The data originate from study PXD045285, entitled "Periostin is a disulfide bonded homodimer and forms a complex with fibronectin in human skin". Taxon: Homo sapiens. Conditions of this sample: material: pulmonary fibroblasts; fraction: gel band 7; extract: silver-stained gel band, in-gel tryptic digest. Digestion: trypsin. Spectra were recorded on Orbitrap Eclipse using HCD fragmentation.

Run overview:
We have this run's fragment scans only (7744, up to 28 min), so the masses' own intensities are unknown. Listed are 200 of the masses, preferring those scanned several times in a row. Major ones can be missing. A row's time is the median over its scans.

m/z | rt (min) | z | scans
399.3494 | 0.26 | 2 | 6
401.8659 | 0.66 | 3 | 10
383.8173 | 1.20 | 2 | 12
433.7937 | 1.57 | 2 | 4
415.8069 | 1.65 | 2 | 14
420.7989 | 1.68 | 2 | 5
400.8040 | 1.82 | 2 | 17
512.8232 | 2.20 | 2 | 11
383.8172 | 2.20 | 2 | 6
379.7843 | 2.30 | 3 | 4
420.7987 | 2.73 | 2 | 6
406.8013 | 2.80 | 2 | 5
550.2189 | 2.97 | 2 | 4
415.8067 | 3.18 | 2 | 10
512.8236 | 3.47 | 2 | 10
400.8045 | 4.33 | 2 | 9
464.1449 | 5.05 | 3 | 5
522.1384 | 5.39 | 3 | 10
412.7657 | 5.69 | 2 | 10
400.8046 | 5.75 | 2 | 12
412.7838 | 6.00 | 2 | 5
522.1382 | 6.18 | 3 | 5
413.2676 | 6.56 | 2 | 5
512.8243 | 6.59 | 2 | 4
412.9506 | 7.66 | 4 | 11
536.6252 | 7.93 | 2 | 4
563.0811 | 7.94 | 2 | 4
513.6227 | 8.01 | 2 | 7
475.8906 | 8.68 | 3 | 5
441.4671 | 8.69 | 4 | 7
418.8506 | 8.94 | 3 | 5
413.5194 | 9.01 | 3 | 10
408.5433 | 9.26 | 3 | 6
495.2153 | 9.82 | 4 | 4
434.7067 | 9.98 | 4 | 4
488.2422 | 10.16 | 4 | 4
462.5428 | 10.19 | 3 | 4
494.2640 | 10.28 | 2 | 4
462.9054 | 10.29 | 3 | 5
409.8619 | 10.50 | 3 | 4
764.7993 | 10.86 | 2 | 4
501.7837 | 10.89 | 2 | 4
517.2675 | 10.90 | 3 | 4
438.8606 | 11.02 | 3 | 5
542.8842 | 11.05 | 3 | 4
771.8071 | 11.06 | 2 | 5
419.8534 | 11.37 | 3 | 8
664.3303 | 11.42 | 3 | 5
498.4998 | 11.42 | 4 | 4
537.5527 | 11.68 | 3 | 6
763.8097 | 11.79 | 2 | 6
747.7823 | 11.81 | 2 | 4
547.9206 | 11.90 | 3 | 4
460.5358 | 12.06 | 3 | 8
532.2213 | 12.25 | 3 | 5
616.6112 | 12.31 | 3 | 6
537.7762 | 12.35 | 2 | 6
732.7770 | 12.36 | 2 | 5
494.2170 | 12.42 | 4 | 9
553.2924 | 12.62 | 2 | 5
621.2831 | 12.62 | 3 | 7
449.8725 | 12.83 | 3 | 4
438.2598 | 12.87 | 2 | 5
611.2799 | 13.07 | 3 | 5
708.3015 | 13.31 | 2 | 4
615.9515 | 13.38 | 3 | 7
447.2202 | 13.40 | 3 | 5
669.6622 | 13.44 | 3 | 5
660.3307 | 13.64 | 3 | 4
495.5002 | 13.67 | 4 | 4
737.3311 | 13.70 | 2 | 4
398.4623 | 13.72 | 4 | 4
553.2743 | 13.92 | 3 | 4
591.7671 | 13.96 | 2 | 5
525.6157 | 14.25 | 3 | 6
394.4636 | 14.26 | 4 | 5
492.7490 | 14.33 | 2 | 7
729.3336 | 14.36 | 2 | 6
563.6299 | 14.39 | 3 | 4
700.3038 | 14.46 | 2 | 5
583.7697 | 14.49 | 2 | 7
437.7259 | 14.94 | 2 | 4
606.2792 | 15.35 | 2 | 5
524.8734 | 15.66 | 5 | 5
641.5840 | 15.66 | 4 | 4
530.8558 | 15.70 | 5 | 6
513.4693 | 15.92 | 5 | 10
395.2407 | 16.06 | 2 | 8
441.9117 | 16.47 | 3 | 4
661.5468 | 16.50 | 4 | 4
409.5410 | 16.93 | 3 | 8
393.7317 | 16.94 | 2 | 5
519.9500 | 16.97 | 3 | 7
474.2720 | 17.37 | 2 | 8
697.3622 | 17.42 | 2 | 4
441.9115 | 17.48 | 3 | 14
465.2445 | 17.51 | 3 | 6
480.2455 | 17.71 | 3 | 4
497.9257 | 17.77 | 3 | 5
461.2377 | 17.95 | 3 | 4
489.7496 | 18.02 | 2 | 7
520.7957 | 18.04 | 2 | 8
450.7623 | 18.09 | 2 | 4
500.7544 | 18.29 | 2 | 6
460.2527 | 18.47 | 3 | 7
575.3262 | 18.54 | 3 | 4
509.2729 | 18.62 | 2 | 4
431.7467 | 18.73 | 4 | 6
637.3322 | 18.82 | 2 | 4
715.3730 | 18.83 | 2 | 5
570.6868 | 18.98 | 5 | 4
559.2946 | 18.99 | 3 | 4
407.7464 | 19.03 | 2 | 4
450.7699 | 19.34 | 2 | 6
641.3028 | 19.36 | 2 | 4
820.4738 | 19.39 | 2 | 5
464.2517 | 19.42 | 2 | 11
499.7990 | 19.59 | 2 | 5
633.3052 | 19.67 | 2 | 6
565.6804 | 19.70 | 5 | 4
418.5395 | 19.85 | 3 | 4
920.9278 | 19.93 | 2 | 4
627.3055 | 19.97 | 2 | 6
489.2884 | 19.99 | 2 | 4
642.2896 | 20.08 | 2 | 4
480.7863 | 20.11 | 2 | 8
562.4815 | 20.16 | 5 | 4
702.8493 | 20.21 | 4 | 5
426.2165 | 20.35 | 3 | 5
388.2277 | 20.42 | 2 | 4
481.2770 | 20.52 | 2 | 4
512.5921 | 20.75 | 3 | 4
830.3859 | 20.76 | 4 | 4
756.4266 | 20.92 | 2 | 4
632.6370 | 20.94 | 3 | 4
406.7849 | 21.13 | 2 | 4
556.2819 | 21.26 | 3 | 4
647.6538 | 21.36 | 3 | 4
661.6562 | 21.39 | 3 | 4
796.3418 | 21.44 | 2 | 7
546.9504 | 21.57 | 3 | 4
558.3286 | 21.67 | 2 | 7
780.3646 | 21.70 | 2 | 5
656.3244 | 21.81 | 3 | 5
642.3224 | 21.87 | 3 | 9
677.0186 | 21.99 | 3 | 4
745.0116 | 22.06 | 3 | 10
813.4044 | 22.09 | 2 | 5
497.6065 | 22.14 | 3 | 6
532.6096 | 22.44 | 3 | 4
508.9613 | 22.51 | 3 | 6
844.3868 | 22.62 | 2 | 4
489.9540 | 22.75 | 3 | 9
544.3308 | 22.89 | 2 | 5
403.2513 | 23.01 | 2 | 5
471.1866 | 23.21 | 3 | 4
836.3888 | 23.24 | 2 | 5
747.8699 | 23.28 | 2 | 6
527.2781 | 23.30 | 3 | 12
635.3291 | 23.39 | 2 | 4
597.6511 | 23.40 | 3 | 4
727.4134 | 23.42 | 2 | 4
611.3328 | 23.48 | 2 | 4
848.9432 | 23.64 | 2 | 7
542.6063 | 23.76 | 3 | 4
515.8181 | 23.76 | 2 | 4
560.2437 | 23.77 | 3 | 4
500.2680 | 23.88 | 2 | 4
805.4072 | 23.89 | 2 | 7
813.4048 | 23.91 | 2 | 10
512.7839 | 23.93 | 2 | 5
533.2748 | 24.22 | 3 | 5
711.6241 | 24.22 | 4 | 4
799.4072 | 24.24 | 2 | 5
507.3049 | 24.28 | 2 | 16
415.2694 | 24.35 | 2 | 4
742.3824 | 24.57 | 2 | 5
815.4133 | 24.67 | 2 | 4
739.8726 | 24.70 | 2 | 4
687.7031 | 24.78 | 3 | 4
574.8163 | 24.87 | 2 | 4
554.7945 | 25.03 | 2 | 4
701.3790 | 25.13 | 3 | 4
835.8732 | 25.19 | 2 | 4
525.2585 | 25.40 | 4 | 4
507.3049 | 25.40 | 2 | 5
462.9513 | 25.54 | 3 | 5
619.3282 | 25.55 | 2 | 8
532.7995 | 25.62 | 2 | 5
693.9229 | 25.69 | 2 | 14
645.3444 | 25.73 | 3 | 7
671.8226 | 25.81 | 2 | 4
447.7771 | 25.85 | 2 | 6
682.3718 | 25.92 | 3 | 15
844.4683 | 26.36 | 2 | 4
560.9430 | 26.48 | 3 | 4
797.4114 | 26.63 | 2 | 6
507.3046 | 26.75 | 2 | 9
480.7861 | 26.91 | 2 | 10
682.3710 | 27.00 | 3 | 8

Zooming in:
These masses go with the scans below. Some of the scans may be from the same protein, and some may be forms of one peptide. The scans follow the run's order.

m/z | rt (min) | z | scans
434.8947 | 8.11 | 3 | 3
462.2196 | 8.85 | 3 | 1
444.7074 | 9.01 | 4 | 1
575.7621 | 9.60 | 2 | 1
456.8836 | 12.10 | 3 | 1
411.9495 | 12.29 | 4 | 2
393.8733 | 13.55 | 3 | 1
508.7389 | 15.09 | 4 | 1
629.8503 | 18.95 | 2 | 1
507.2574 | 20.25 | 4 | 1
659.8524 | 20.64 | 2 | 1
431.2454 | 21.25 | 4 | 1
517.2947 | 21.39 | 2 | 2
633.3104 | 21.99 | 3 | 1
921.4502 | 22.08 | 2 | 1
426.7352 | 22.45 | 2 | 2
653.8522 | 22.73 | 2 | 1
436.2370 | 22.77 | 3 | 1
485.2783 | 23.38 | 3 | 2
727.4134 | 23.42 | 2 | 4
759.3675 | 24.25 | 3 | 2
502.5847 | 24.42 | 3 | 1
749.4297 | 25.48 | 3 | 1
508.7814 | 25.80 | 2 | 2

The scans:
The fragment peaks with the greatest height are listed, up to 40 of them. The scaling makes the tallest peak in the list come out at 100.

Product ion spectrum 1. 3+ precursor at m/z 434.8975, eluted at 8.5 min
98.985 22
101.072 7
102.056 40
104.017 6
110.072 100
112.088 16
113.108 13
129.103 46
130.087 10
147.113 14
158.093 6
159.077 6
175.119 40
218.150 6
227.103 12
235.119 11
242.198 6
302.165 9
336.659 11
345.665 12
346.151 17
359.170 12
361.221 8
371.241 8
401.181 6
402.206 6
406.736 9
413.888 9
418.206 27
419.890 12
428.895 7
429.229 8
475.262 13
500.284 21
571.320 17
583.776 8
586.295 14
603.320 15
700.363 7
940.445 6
What each peak is:
ion	m/z
y1	175.119
Imm-E	102.056
y3	418.206
b4	500.284
b5	571.320
Imm-R-17	112.088
y4	603.320
y4-17	586.295
y4(2+)	302.165
parent-18(3+) M+1	429.229
b3	371.241
parent-18(3+)	428.895
b6	700.363
y3-17	401.181
a2	242.198
y1-17	158.093
y6(2+)	402.206
Plausible peptides:
- RITEAEK(cam)NER: likely, 75%
From: Ezrin (EZR, P15311), if the peptide is right

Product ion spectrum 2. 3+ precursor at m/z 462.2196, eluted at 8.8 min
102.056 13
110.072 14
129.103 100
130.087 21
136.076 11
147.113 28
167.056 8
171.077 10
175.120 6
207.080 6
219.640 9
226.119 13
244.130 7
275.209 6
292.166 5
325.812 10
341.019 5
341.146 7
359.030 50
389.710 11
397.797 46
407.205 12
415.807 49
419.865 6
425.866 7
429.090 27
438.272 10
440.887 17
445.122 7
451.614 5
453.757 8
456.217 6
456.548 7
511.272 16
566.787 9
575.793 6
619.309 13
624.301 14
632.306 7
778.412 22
What each peak is:
ion	m/z
y1-18	129.103
y1	147.113
y6	778.412
y1-17	130.087
parent-64(3+)	440.887
y8(2+)	511.272
y10(2+)	619.309
Imm-E	102.056
y6(2+)	389.710
Imm-Y	136.076
y3	438.272
b2-64	171.077
y3(2+)	219.640
y9-18(2+)	566.787
y7(2+)	453.757
parent-17(3+)	456.548
internal PQDYK	632.306
internal PQD	341.146
y9(2+)	575.793
a2	207.080
parent-18(3+)	456.217
y2	275.209
Plausible peptides:
- M(ox)SEDKPQDYKK: near certain, 99%
From: Catenin beta-1 (CTNNB1, P35222)

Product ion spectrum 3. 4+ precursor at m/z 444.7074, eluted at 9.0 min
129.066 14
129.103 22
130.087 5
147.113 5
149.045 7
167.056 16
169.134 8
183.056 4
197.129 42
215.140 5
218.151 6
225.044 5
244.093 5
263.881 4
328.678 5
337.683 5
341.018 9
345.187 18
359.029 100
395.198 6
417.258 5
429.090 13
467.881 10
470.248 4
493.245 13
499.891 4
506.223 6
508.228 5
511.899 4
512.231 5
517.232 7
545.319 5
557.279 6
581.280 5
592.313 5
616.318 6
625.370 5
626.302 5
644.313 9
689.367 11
What each peak is:
ion	m/z
y1-18	129.103
y8(2+)	517.232
y6(2+)	395.198
y1	147.113
y12(3+) M+1	512.231
y1-17	130.087
y5(2+)	337.683
y5-18(2+)	328.678
y8-18(2+)	508.228
y3	417.258
y4	545.319
a2	215.140
y9(2+)	581.280
y12(3+)	511.899
Plausible peptides:
- EINEEKEDDEQNRK: very likely, 90%
From: Palmdelphin (PALMD, Q9NP74)

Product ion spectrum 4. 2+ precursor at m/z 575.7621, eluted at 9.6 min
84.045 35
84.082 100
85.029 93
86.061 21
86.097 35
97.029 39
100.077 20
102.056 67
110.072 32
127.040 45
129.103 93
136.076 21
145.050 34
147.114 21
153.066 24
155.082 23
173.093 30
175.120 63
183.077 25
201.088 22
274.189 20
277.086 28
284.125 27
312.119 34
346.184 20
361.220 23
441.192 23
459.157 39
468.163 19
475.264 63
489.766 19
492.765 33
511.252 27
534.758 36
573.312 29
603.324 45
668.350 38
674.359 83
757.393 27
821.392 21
What each peak is:
ion	m/z
y6	674.359
a1	102.056
y4	475.264
y1	175.120
y5	603.324
b4-18	459.157
Imm-E-18	84.045
b3-18	312.119
a2	173.093
y7-64	757.393
b2-18	183.077
y3	361.220
b2	201.088
y7	821.392
y2	274.189
Plausible peptides:
- EAEM(ox)AQNSVR: near certain, 99%
From: Junction plakoglobin (JUP, P14923)

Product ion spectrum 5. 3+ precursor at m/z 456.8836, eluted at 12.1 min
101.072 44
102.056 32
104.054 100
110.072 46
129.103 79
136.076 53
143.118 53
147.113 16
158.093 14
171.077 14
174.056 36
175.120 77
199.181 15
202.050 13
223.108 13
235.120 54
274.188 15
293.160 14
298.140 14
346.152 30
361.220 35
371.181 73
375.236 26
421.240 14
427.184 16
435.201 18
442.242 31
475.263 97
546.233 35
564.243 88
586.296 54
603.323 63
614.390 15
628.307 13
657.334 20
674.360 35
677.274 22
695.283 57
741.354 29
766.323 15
Against scan 4, this peptide measures about 218.12 Da heavier. The peaks in common include that scan's y1, y2, y3, y4, y5 and y6.
What each peak is:
ion	m/z
Imm-M	104.054
y4	475.263
b5	564.243
y1	175.120
y5	603.323
b6	695.283
b2	235.120
y5-17	586.296
Imm-H	110.072
Imm-Q	101.072
y3	361.220
b5-18	546.233
y6	674.360
Imm-E	102.056
b3-18	346.152
b6-18	677.274
y6-17	657.334
b4	435.201
internal PEAE	427.184
y2	274.188
b7	766.323
internal PEA	298.140
y1-17	158.093
y5-18(2+)	293.160
Plausible peptides:
- HPEAEMAQNSVR: near certain, 99%
From: Junction plakoglobin (JUP, P14923)

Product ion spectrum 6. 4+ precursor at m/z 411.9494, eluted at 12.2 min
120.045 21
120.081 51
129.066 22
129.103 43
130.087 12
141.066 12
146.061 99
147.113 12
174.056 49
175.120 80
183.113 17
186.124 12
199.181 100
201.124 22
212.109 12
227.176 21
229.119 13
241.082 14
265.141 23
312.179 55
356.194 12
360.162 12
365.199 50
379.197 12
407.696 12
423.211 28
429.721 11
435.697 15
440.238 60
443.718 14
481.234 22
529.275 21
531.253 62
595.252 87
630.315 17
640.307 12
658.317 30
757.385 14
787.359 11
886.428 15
What each peak is:
ion	m/z
y1	175.120
y3	440.238
y2	312.179
b5	658.317
y3-17	423.211
b4(2+)	265.141
b4	529.275
y4	630.315
y6-18(2+)	435.697
b7	886.428
b7(2+)	443.718
b6	757.385
y3-17(2+)	212.109
parent-17(4+)	407.696
b6(2+)	379.197
b5-18	640.307
Plausible peptides:
- RKEDEVEEW(kyn)QHR: very likely, 90%
From: Ezrin (EZR, P15311)

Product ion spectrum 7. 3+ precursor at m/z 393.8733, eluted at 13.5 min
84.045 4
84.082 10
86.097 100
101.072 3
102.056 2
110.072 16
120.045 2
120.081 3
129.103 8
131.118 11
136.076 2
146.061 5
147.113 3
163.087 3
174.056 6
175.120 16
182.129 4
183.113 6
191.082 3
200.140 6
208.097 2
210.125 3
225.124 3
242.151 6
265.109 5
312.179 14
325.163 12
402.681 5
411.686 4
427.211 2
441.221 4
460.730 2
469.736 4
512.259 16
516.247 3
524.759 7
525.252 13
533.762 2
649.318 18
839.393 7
What each peak is:
ion	m/z
Imm-L/I	86.097
y5	649.318
y4	512.259
Imm-H	110.072
y1	175.120
y2	312.179
y8-17(2+)	525.252
y5(2+)	325.163
y8-18(2+)	524.759
y6	839.393
b2	242.151
y3	441.221
y7(2+)	469.736
Imm-E-18	84.045
y6-17(2+)	411.686
Imm-Q	101.072
b2-17	225.124
y8(2+)	533.762
y7-18(2+)	460.730
internal VW(kyn)H	427.211
Imm-E	102.056
Plausible peptides:
- IQVW(kyn)HAEHR: very likely, 90%
From: Ezrin (EZR, P15311)

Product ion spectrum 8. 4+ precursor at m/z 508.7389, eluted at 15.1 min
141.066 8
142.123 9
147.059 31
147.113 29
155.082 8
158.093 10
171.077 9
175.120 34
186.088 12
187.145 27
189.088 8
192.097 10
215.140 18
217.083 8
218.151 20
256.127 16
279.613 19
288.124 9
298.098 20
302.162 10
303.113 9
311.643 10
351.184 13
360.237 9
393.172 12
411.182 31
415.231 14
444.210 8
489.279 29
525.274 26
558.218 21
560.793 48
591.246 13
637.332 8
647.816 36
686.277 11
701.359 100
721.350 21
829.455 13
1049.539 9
What each peak is:
ion	m/z
y6	701.359
y10(2+)	560.793
y11(2+)	647.816
y1	175.120
y4	489.279
a2	187.145
y9(2+)	525.274
y12(2+)	721.350
b2	215.140
y7(2+)	415.231
y6(2+)	351.184
b5	591.246
y7	829.455
y1-17	158.093
y9	1049.539
y3	360.237
internal C(pam)AG	303.113
internal TD	217.083
b4	444.210
internal TD-28	189.088
Plausible peptides:
- ITDNM(ox)FC(pam)AGYKPDEGKR: very likely, 90%
From: Prothrombin (F2, P00734)

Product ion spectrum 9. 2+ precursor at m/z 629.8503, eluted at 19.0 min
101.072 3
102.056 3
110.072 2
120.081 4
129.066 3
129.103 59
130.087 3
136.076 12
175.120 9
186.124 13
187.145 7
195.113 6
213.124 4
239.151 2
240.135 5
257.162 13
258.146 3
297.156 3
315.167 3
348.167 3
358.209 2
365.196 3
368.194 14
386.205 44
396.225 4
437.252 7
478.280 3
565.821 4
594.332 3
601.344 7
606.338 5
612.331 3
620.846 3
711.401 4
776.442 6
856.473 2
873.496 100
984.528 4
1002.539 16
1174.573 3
What each peak is:
ion	m/z
y7	873.496
b4	386.205
y8	1002.539
b4-18	368.194
internal GK	186.124
b3	257.162
y1	175.120
y7(2+)	437.252
y6	776.442
b3-17	240.135
y4	606.338
y9(2+)	565.821
y8-18	984.528
internal PGLQ	396.225
a2	101.072
parent-18(2+)	620.846
y3	478.280
internal GKE	315.167
internal KE	258.146
internal GKE-18	297.156
b2	129.066
y10(2+)	594.332
y2-17	348.167
y2	365.196
Imm-E	102.056
a4	358.209
b3-18	239.151
y7-17	856.473
Plausible peptides:
- AGKEPGLQIW(kyn)R: very likely, 90%
From: Gelsolin (GSN, P06396)

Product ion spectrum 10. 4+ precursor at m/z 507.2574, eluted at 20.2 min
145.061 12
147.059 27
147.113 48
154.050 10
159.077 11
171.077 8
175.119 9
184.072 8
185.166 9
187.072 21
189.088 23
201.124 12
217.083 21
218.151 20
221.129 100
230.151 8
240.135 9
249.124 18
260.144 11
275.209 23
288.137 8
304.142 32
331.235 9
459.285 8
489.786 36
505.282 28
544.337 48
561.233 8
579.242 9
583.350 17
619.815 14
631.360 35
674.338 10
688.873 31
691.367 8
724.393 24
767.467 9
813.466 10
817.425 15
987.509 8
What each peak is:
ion	m/z
a2	221.129
y1	147.113
y9(2+)	544.337
y10(2+)	631.360
y11(2+)	688.873
y12(2+)	724.393
y2	275.209
internal GE	187.072
b2	249.124
y14(2+)	817.425
internal GS	145.061
internal GE-28	159.077
b6	579.242
y7(2+)	459.285
b6-18	561.233
b3-18	288.137
Plausible peptides:
- TFGSGEADC(pam)GLRPLFEKK: very likely, 90%
From: Prothrombin (F2, P00734)

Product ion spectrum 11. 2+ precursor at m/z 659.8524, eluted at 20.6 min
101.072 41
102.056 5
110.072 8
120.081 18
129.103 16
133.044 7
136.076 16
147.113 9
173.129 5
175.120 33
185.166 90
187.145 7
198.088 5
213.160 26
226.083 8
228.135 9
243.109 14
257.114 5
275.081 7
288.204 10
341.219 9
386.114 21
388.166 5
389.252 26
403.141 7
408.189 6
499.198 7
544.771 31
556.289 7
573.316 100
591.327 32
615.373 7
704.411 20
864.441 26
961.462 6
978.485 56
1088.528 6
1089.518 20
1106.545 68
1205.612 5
What each peak is:
ion	m/z
y4-18	573.316
a2	185.166
y8	1106.545
y7	978.485
Imm-Q	101.072
y1	175.120
y4	591.327
y8-18(2+)	544.771
b2	213.160
y3	389.252
y6	864.441
y5	704.411
y8-17	1089.518
internal QN	243.109
y2	288.204
b3	341.219
internal VQ	228.135
internal QNC(cam)	403.141
Imm-C(cam)	133.044
internal NC(cam)	275.081
y8-18	1088.528
y7-17	961.462
internal NC(cam)L	388.166
y9	1205.612
Plausible peptides:
- LVQNC(cam)LW(ox)TLR: very likely, 90%
From: Junction plakoglobin (JUP, P14923) (or a close relative)

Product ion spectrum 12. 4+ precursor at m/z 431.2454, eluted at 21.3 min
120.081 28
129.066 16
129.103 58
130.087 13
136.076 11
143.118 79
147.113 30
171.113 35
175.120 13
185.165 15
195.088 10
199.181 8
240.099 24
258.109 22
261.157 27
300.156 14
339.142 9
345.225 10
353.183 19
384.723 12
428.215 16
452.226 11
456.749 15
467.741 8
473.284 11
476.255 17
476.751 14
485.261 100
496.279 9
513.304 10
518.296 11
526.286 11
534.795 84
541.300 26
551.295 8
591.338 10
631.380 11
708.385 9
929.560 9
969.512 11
What each peak is:
ion	m/z
y9(2+)	485.261
y10(2+)	534.795
a2	143.118
y1-18	129.103
b2	171.113
y1	147.113
y2	261.157
b5	541.300
internal EQ-18	240.099
internal EQ	258.109
y9-18(2+)	476.255
b4	428.215
y8(2+)	456.749
y9-17(2+)	476.751
b3	300.156
y1-17	130.087
y6(2+)	384.723
y5	631.380
y9	969.512
y4	518.296
y10-17(2+)	526.286
y11(2+)	591.338
a5	513.304
internal GGSH	339.142
Plausible peptides:
- GLEQLLVGGSHLKENK: near certain, 99%
From: Collagen alpha-1(VI) chain (COL6A1, P12109)

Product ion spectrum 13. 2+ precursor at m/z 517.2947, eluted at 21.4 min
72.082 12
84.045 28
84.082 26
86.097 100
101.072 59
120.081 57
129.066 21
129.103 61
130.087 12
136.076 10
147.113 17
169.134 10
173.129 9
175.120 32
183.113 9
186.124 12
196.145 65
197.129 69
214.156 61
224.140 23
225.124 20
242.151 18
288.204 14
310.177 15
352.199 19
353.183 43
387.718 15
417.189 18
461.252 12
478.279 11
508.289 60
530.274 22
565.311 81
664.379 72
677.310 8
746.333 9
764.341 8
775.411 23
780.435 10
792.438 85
What each peak is:
ion	m/z
Imm-L/I	86.097
y6	792.438
y5	664.379
a2	214.156
y1-18	129.103
parent-18(2+)	508.289
a1	101.072
Imm-F	120.081
b3-17	353.183
Imm-Q-17	84.045
Imm-K-17	84.082
y6-17	775.411
b2-18	224.140
b2-17	225.124
b3-18	352.199
b2	242.151
y1	147.113
y1-17	130.087
Plausible peptides:
- QLQNKQFK: very likely, 90%
From: Apoptotic protease-activating factor 1 (APAF1, O14727)

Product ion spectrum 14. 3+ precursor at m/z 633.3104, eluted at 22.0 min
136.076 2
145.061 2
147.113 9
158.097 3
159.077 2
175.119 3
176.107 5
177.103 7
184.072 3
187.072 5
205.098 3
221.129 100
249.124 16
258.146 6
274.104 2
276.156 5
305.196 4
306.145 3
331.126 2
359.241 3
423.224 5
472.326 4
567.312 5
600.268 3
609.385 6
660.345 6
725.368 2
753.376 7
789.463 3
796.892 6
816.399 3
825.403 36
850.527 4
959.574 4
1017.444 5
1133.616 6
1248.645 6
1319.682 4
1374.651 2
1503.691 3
Compared with scan 10, this peptide measures about 128.09 Da lighter. Shared peaks include that scan's b2 and y1. Shifted by that mass, divided by the ion's charge: scan 10's y10(2+) to 567.312 (y9(2+) here), y12(2+) to 660.345 (y11(2+) here), y14(2+) to 753.376 (y13(2+) here).
What each peak is:
ion	m/z
a2	221.129
y15(2+)	825.403
b2	249.124
y1	147.113
y13(2+)	753.376
internal FG-28	177.103
y9	1133.616
y11(2+)	660.345
y14(2+)	796.892
y2-18	258.146
y10	1248.645
internal GE	187.072
y9(2+)	567.312
y2	276.156
y3	423.224
y11	1319.682
y8	959.574
b3	306.145
y15-18(2+)	816.399
y6	789.463
internal FG	205.098
internal GS	145.061
internal GSGE	331.126
internal GE-28	159.077
internal SGE	274.104
Plausible peptides:
- TFGSGEADC(pam)GLRPLFEK: very likely, 90%
From: Prothrombin (F2, P00734)

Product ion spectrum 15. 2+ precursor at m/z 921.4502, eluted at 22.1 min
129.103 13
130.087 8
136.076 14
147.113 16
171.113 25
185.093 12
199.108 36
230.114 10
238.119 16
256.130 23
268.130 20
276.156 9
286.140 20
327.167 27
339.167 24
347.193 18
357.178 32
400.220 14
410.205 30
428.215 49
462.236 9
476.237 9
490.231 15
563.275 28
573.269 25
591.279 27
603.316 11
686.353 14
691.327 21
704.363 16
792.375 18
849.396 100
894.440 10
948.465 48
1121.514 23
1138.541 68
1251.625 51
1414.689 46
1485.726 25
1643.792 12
What each peak is:
ion	m/z
y9	849.396
y11	1138.541
y12	1251.625
b5	428.215
y10	948.465
y13	1414.689
b2	199.108
b4	357.178
b5-18	410.205
b6	591.279
internal PSAA	327.167
a2	171.113
y14	1485.726
b6-18	573.269
b4-18	339.167
internal PSA	256.130
y11-17	1121.514
y7	691.327
b3-18	268.130
b3	286.140
y3	347.193
y8	792.375
internal PSA-18	238.119
b7	704.363
y1	147.113
internal PSAAY	490.231
b7-18	686.353
Imm-Y	136.076
a5	400.220
y1-18	129.103
internal PS	185.093
y16	1643.792
internal PSAAYL	603.316
internal SAA	230.114
b8	894.440
y2	276.156
y4	476.237
y1-17	130.087
Plausible peptides:
- TPSAAYLW(kyn)VGTGASEAEK: very likely, 90%
From: Gelsolin (GSN, P06396)

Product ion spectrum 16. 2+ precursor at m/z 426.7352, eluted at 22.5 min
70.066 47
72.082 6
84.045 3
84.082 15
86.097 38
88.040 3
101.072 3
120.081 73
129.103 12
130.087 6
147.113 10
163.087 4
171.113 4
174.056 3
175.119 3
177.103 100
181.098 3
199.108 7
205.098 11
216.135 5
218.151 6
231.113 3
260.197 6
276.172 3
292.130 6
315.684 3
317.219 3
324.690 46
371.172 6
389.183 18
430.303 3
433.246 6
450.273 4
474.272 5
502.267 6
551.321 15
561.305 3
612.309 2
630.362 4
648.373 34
What each peak is:
ion	m/z
a2	177.103
Imm-F	120.081
Imm-P	70.066
y5(2+)	324.690
Imm-L/I	86.097
y5	648.373
internal PTW(kyn)	389.183
y4	551.321
Imm-K-17	84.082
y1-18	129.103
b2	205.098
y1	147.113
internal PT	199.108
y3-17	433.246
y2	260.197
internal PTW(kyn)-18	371.172
internal PTW(kyn)L	502.267
y1-17	130.087
internal TW(kyn)	292.130
internal PT-28	171.113
y3	450.273
y5-18	630.362
internal PT-18	181.098
y5-18(2+)	315.684
Plausible peptides:
- GFPTW(kyn)LK: very likely, 90%
From: Ezrin (EZR, P15311)

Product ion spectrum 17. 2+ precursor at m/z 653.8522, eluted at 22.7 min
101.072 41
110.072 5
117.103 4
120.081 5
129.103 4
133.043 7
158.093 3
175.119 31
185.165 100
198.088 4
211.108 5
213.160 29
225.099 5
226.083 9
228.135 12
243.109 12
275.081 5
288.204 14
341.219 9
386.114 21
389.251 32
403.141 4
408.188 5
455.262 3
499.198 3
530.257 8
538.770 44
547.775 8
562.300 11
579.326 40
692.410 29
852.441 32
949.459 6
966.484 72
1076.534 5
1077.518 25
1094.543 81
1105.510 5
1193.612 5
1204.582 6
Compared with scan 11, the neutral mass is about 12.00 Da lighter. Shared peaks include scan 11's b2, b3, y1, y2 and y3. Moved by the same mass: scan 11's y4 to 579.326, y5 to 692.410, y6 to 852.441, y7 to 966.484, y8 to 1094.543.
What each peak is:
ion	m/z
a2	185.165
y8	1094.543
y7	966.484
y8-18(2+)	538.770
Imm-Q	101.072
y4	579.326
y6	852.441
y3	389.251
y1	175.119
y5	692.410
b2	213.160
y8-17	1077.518
y2	288.204
internal QN	243.109
internal VQ	228.135
y4-17	562.300
b3	341.219
y8(2+)	547.775
Imm-C(cam)	133.043
y7-17	949.459
y8-18	1076.534
internal NC(cam)	275.081
y9	1193.612
internal QNC(cam)	403.141
b4	455.262
y1-17	158.093
Plausible peptides:
- LVQNC(cam)LW(kyn)TLR: very likely, 90%
From: Junction plakoglobin (JUP, P14923) (or a close relative)

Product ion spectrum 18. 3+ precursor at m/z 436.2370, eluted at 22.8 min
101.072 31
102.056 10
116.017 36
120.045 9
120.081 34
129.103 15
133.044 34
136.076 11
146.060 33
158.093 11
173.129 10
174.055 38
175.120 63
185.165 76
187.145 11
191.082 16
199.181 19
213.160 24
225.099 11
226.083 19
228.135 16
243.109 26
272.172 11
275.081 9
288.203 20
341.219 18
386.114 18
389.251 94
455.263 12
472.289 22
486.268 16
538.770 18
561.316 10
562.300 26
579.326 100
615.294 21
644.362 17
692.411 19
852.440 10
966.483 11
The same neutral mass as scan 17, at another charge and at about the same time. The peaks in common include that scan's b4, y1, y2, y3, y4, y5, y6 and y7.
What each peak is:
ion	m/z
y4	579.326
y3	389.251
a2	185.165
y1	175.120
Imm-C(cam)	133.044
Imm-Q	101.072
internal QN	243.109
y4-17	562.300
b2	213.160
b5	615.294
y2	288.203
y5	692.411
y8-18(2+)	538.770
b3	341.219
internal VQ	228.135
b4	455.263
y7	966.483
y1-17	158.093
y6	852.440
y4-18	561.316
internal NC(cam)	275.081
Plausible peptides:
- LVQNC(cam)LW(kyn)TLR: very likely, 90%
From: Junction plakoglobin (JUP, P14923) (or a close relative)

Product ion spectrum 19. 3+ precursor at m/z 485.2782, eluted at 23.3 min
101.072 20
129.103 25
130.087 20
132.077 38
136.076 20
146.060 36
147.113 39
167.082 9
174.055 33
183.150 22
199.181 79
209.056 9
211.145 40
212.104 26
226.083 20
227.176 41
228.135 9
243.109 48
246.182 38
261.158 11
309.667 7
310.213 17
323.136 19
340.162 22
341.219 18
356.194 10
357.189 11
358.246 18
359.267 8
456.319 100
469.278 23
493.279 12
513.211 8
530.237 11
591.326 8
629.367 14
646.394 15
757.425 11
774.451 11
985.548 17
What each peak is:
ion	m/z
y4	456.319
a2	199.181
internal NQ	243.109
b2	227.176
internal PL	211.145
y1	147.113
y2	246.182
internal PN	212.104
y1-18	129.103
b4	469.278
internal PL-28	183.150
internal NQP	340.162
y1-17	130.087
Imm-Q	101.072
b3	341.219
internal PLV	310.213
y8	985.548
y5	646.394
y5-17	629.367
y8(2+)	493.279
y6-17	757.425
internal PNQW(kyn)	530.237
y6	774.451
internal LNQ	356.194
internal LN	228.135
y3	359.267
Plausible peptides:
- LLNQPNQW(kyn)PLVK: very likely, 90%
From: Junction plakoglobin (JUP, P14923)

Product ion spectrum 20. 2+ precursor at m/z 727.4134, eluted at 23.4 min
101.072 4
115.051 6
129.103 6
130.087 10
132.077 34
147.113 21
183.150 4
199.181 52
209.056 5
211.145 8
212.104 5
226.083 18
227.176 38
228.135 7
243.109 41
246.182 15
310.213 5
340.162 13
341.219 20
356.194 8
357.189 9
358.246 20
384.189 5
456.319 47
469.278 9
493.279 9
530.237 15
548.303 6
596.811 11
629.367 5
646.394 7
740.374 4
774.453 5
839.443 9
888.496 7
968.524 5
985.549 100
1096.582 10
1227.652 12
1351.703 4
The same neutral mass as scan 19, at another charge and at about the same time. The peaks in common include that scan's b4, y1, y2, y4, y5, y6, y8 and y8(2+).
What each peak is:
ion	m/z
y8	985.549
a2	199.181
y4	456.319
internal NQ	243.109
b2	227.176
y1	147.113
b3	341.219
y2	246.182
internal PNQW(kyn)	530.237
internal NQP	340.162
y10	1227.652
y1-17	130.087
y9-17	1096.582
b4	469.278
y8(2+)	493.279
internal PL	211.145
internal LNQ	356.194
y5	646.394
y7	888.496
internal LN	228.135
y1-18	129.103
y8-17	968.524
y6	774.453
internal PN	212.104
internal PLV	310.213
y5-17	629.367
internal PNQW(kyn)PL	740.374
Imm-Q	101.072
internal PL-28	183.150
Plausible peptides:
- LLNQPNQW(kyn)PLVK: very likely, 90%
From: Junction plakoglobin (JUP, P14923)

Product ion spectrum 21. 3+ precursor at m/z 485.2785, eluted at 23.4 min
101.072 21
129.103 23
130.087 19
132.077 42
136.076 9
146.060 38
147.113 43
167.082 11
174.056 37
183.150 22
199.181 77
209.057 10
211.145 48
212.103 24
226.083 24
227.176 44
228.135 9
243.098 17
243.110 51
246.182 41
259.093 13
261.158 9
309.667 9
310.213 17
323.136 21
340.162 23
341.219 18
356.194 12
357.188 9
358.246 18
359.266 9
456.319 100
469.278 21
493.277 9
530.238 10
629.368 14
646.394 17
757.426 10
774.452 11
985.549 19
Same precursor as scan 19 and at about the same time. Recurring here: that scan's y1, y2, y3, y4, y5, y6, y8 and y8(2+).
What each peak is:
ion	m/z
y4	456.319
a2	199.181
internal NQ	243.110
internal PL	211.145
b2	227.176
y1	147.113
y2	246.182
internal PN	212.103
y1-18	129.103
internal NQP	340.162
internal PL-28	183.150
b4	469.278
Imm-Q	101.072
y1-17	130.087
y8	985.549
b3	341.219
internal PLV	310.213
y5	646.394
y5-17	629.368
internal LNQ	356.194
y6	774.452
internal PNQW(kyn)	530.238
y6-17	757.426
internal LN	228.135
y3	359.266
y8(2+)	493.277
Plausible peptides:
- LLNQPNQW(kyn)PLVK: very likely, 90%
From: Junction plakoglobin (JUP, P14923)

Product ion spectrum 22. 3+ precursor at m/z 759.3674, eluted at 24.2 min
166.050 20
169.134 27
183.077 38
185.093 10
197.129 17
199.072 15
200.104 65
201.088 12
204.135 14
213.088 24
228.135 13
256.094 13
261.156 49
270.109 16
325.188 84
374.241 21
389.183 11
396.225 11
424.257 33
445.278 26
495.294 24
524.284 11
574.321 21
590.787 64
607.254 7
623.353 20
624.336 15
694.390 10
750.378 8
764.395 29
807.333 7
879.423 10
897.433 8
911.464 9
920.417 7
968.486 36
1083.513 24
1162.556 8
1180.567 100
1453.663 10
What each peak is:
ion	m/z
y11	1180.567
internal QPV	325.188
b2	200.104
y11(2+)	590.787
y3	261.156
b2-17	183.077
y9	968.486
internal PVQV	424.257
y7	764.395
internal PV-28	169.134
y5	445.278
internal PD	213.088
y10	1083.513
internal PVQVA	495.294
y6	574.321
y4	374.241
b6	623.353
internal PV	197.129
internal PDG	270.109
internal PVQVAE	624.336
y2	204.135
internal VQ	228.135
internal AE	201.088
b4	396.225
b5	524.284
internal PD-28	185.093
b7	694.390
y14	1453.663
y8	911.464
y11-18	1162.556
internal PDGFW(kyn)	607.254
Plausible peptides:
- AQPVQVAEGSEPDGFW(kyn)EALGGK: very likely, 90%
From: Gelsolin (GSN, P06396)

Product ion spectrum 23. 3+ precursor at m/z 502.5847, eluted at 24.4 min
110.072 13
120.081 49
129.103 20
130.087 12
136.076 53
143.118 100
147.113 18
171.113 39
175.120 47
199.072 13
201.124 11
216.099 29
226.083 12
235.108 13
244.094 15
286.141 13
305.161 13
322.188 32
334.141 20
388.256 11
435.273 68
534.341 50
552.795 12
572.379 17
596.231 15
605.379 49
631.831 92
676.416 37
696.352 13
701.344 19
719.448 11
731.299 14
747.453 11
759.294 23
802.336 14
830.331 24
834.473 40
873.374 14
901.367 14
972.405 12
What each peak is: no assignments
Plausible peptides: unknown

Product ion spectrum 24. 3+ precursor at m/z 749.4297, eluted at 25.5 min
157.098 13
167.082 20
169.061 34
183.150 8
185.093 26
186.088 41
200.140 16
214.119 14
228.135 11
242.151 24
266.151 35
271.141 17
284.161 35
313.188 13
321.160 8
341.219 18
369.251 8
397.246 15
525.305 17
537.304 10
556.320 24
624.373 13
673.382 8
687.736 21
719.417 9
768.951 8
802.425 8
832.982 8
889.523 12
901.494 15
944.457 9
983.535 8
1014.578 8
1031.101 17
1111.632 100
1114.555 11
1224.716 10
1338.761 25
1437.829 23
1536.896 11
What each peak is:
ion	m/z
y9	1111.632
b2	186.088
internal PSV-18	266.151
internal PSV	284.161
b2-17	169.061
internal PS	185.093
y11	1338.761
internal LQ	242.151
y9(2+)	556.320
y12	1437.829
y18(3+)	687.736
internal PS-18	167.082
internal VLQ	341.219
y18(2+)	1031.101
internal PSVLQ	525.305
internal QV-28	200.140
y7	901.494
internal PSVL	397.246
internal VN	214.119
internal PSVLQV	624.373
internal VVN	313.188
internal PS-28	157.098
y15(2+)	889.523
internal QV	228.135
y13	1536.896
y10	1224.716
y12(2+)	719.417
y14(2+)	832.982
y2	321.160
y8	1014.578
y13(2+)	768.951
y5	673.382
y6	802.425
Plausible peptides:
- GQPSVLQVVNLPIVERPVC(pam)K: likely, 75%
From: Prothrombin (F2, P00734), if the peptide is right

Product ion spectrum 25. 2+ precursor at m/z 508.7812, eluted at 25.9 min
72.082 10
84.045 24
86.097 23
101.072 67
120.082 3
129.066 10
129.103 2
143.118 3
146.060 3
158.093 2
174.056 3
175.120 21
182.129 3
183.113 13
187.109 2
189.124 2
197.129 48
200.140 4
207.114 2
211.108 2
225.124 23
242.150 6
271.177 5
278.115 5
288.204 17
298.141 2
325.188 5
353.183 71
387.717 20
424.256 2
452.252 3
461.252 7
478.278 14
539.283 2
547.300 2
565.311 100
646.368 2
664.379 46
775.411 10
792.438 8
Against scan 13, the neutral mass is about 17.03 Da lighter. Shared peaks include scan 13's y5 and y6. Moved by the same mass: scan 13's b2 to 225.124.
What each peak is:
ion	m/z
b3	353.183
Imm-Q	101.072
a2	197.129
y5	664.379
a1	84.045
b2	225.124
Imm-L/I	86.097
y6-17	775.411
y6	792.438
internal LQ	242.150
a3	325.188
Imm-F	120.082
y1-18	129.103
b2-18	207.114
Plausible peptides:
- (pyro)-QLQNKQFK: likely, 70%
From: Apoptotic protease-activating factor 1 (APAF1, O14727), if the peptide is right

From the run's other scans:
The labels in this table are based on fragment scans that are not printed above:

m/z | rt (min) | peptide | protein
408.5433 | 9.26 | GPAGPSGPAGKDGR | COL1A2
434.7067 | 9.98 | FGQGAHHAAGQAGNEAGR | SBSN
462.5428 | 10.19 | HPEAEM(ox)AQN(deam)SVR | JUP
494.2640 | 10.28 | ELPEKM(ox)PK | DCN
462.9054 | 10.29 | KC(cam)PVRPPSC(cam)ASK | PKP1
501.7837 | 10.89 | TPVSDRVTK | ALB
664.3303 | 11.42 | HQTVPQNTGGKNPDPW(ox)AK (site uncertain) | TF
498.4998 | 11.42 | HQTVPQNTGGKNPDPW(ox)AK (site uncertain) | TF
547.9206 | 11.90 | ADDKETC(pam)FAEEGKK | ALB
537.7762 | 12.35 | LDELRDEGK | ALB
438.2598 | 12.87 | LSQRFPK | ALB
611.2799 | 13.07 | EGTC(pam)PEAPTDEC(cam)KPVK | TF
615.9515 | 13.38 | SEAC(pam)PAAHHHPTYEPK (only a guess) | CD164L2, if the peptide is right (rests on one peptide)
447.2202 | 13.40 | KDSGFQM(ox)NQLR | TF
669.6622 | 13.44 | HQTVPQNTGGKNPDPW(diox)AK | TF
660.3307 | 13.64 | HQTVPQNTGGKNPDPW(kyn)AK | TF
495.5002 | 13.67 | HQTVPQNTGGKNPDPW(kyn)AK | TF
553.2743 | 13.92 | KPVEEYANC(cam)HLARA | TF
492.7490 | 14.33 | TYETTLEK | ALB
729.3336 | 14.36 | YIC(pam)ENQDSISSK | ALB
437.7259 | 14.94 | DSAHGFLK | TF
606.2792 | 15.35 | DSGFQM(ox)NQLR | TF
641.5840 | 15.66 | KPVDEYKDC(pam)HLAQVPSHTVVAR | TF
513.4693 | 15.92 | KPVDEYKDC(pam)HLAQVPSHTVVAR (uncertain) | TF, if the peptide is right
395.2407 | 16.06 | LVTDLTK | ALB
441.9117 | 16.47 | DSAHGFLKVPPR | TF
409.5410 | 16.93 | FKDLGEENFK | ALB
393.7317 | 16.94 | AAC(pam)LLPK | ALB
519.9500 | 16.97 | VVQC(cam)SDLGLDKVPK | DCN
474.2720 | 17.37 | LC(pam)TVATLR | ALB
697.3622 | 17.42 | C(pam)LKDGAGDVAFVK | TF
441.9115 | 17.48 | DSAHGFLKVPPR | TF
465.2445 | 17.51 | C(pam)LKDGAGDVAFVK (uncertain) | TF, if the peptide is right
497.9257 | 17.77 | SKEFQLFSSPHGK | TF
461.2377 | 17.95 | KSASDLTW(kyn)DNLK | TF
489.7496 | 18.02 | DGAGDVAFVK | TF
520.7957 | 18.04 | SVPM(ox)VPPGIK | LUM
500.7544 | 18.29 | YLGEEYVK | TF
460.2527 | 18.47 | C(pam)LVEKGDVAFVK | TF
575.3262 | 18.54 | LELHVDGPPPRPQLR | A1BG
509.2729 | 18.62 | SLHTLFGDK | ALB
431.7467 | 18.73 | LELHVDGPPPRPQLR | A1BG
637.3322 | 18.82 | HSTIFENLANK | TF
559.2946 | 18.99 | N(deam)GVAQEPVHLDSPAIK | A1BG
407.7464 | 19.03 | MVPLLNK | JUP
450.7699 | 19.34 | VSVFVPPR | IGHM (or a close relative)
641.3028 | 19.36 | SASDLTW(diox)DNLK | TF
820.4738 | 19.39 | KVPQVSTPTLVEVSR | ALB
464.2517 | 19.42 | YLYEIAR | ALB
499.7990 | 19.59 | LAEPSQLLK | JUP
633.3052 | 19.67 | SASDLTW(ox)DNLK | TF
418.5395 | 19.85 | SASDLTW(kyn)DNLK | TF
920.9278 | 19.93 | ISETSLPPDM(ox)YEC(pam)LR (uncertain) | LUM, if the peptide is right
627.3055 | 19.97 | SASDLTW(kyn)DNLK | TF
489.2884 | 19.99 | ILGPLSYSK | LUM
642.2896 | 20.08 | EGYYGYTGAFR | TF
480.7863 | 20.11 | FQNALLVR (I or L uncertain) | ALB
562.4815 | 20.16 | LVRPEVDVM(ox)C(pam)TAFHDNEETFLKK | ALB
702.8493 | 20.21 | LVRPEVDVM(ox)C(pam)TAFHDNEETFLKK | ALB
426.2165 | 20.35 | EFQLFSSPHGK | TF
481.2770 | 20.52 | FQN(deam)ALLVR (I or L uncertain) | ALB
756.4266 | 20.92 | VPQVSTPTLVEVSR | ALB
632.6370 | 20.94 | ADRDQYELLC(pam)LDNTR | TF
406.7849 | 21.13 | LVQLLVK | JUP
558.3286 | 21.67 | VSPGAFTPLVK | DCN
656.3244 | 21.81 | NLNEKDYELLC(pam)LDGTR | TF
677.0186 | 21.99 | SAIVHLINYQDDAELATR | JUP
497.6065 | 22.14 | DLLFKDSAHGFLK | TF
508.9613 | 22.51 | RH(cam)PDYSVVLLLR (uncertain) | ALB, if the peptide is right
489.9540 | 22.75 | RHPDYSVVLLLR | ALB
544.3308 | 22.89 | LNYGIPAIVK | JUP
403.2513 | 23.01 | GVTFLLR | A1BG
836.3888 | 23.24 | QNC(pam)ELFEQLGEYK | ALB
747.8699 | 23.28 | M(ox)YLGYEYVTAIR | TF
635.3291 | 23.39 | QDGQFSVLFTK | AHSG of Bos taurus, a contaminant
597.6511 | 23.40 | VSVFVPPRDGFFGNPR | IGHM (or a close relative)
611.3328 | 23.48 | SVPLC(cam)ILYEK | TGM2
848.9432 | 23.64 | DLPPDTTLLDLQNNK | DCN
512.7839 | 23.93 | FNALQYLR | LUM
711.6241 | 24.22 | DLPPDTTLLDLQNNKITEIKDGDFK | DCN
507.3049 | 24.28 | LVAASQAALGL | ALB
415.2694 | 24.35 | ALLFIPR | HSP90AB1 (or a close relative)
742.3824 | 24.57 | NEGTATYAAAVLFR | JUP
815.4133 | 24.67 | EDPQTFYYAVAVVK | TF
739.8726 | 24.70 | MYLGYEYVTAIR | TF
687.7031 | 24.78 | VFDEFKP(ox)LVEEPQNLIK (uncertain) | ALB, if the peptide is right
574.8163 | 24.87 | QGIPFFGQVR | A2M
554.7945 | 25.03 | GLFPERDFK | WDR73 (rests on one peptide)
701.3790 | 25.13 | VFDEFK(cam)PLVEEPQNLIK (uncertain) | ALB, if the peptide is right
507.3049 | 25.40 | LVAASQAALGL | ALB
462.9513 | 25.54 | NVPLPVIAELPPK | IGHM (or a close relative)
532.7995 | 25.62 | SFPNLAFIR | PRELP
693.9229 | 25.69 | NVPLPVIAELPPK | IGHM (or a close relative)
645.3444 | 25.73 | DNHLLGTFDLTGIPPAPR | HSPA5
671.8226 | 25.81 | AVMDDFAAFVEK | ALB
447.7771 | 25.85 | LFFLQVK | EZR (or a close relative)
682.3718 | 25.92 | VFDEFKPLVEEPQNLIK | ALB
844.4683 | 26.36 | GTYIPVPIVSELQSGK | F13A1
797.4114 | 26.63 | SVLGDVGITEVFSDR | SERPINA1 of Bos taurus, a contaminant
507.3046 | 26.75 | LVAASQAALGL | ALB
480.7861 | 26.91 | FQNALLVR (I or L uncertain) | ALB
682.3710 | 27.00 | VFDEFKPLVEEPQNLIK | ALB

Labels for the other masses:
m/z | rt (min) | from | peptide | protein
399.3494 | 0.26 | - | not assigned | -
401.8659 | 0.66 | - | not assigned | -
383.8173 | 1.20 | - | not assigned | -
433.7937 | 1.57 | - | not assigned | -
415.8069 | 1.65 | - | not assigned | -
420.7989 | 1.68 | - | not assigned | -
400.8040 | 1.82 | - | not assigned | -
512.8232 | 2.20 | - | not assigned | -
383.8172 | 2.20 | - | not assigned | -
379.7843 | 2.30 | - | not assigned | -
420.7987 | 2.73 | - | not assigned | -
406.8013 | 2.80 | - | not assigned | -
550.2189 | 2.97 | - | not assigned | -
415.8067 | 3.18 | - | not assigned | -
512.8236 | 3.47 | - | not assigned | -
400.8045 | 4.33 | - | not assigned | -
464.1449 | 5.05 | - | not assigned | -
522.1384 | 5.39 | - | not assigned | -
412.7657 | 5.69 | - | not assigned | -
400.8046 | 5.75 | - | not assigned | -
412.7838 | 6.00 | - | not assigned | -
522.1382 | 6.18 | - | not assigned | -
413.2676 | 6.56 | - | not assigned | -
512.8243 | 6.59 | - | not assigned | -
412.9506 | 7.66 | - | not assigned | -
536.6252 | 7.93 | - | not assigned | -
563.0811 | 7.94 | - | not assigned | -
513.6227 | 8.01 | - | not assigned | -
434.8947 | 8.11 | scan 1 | RITEAEK(cam)NER (uncertain) | EZR, if the peptide is right
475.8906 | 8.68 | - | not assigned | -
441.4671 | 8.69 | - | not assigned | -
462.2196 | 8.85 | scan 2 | M(ox)SEDKPQDYKK | CTNNB1
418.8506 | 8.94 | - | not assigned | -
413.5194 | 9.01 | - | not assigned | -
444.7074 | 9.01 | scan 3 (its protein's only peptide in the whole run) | EINEEKEDDEQNRK | PALMD (rests on one peptide)
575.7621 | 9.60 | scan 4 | EAEM(ox)AQNSVR | JUP
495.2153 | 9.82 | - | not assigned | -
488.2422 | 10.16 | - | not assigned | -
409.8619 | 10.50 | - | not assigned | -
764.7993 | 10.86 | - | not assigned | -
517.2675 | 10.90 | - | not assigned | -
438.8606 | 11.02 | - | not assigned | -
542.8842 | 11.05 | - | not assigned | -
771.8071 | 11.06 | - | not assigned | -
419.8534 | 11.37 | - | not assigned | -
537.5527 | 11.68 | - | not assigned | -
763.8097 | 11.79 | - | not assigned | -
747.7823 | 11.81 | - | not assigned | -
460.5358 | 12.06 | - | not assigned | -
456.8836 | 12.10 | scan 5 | HPEAEMAQNSVR | JUP
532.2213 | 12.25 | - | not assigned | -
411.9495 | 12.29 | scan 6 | RKEDEVEEW(kyn)QHR | EZR
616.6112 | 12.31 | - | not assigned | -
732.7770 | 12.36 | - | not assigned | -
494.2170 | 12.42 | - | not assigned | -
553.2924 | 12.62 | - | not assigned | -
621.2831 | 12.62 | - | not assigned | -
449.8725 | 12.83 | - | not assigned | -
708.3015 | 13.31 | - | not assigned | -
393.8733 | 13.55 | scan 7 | IQVW(kyn)HAEHR | EZR
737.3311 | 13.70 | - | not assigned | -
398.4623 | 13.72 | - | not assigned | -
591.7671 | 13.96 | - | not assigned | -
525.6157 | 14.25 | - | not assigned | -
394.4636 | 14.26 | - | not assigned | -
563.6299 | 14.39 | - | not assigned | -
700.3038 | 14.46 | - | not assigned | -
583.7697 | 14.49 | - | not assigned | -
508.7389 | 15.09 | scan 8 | ITDNM(ox)FC(pam)AGYKPDEGKR | F2
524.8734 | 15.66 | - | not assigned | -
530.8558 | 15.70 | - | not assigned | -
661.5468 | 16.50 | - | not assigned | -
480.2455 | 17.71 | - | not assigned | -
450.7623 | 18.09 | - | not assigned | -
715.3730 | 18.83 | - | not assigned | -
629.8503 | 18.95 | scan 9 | AGKEPGLQIW(kyn)R | GSN
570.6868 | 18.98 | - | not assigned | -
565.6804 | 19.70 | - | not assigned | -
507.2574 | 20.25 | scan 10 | TFGSGEADC(pam)GLRPLFEKK | F2
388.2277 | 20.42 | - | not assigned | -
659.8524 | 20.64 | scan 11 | LVQNC(cam)LW(ox)TLR | JUP (or a close relative)
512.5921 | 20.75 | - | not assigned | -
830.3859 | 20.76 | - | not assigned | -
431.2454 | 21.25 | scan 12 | GLEQLLVGGSHLKENK | COL6A1
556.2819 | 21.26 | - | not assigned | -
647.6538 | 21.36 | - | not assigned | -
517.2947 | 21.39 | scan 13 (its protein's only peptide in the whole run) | QLQNKQFK | APAF1 (rests on one peptide)
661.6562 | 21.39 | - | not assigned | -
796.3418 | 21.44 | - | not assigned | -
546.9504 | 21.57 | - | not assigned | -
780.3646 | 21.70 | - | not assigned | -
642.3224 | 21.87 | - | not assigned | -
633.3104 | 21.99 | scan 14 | TFGSGEADC(pam)GLRPLFEK | F2
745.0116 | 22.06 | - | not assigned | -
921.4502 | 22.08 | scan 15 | TPSAAYLW(kyn)VGTGASEAEK | GSN
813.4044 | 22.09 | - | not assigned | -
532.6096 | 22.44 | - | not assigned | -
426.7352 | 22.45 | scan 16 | GFPTW(kyn)LK | EZR
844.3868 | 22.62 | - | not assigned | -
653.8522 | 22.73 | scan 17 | LVQNC(cam)LW(kyn)TLR | JUP (or a close relative)
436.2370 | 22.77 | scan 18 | LVQNC(cam)LW(kyn)TLR | JUP (or a close relative)
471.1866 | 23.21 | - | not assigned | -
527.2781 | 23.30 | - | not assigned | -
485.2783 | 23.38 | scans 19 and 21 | LLNQPNQW(kyn)PLVK | JUP
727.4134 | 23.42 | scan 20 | LLNQPNQW(kyn)PLVK | JUP
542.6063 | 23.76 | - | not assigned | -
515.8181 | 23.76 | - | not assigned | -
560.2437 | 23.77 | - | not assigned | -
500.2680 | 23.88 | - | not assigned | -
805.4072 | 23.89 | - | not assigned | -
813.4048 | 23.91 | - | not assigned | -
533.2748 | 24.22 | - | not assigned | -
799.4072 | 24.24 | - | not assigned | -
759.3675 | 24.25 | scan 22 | AQPVQVAEGSEPDGFW(kyn)EALGGK | GSN
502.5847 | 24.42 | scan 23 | not assigned | -
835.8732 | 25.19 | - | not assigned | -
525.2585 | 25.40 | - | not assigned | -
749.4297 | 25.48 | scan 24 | GQPSVLQVVNLPIVERPVC(pam)K (uncertain) | F2, if the peptide is right
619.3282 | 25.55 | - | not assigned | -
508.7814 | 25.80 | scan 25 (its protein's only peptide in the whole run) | (pyro)-QLQNKQFK (uncertain) | APAF1, if the peptide is right (rests on one peptide)
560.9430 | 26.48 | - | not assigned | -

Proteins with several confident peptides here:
- Scans 4, 5, 11, 17, 18, 19, 20 and 21: 4 peptides of Junction plakoglobin (JUP, P14923). These scans cover residues 368-377, 466-477 and 488-499 of its 745 residues. 1 of the peptides could also come from a close relative.
- Scans 6, 7 and 16: 3 peptides of Ezrin (EZR, P15311). These scans cover residues 54-60, 172-180 and 437-448 of its 586 residues. Scan 1 may belong here too.
- Scans 8, 10 and 14: 3 peptides of Prothrombin (F2, P00734). These scans cover residues 328-345 and 544-560 of its 622 residues. Scan 24 may belong here too.
- Scans 9, 15 and 22: 3 peptides of Gelsolin (GSN, P06396). These scans cover residues 62-72, 598-615 and 627-648 of its 782 residues.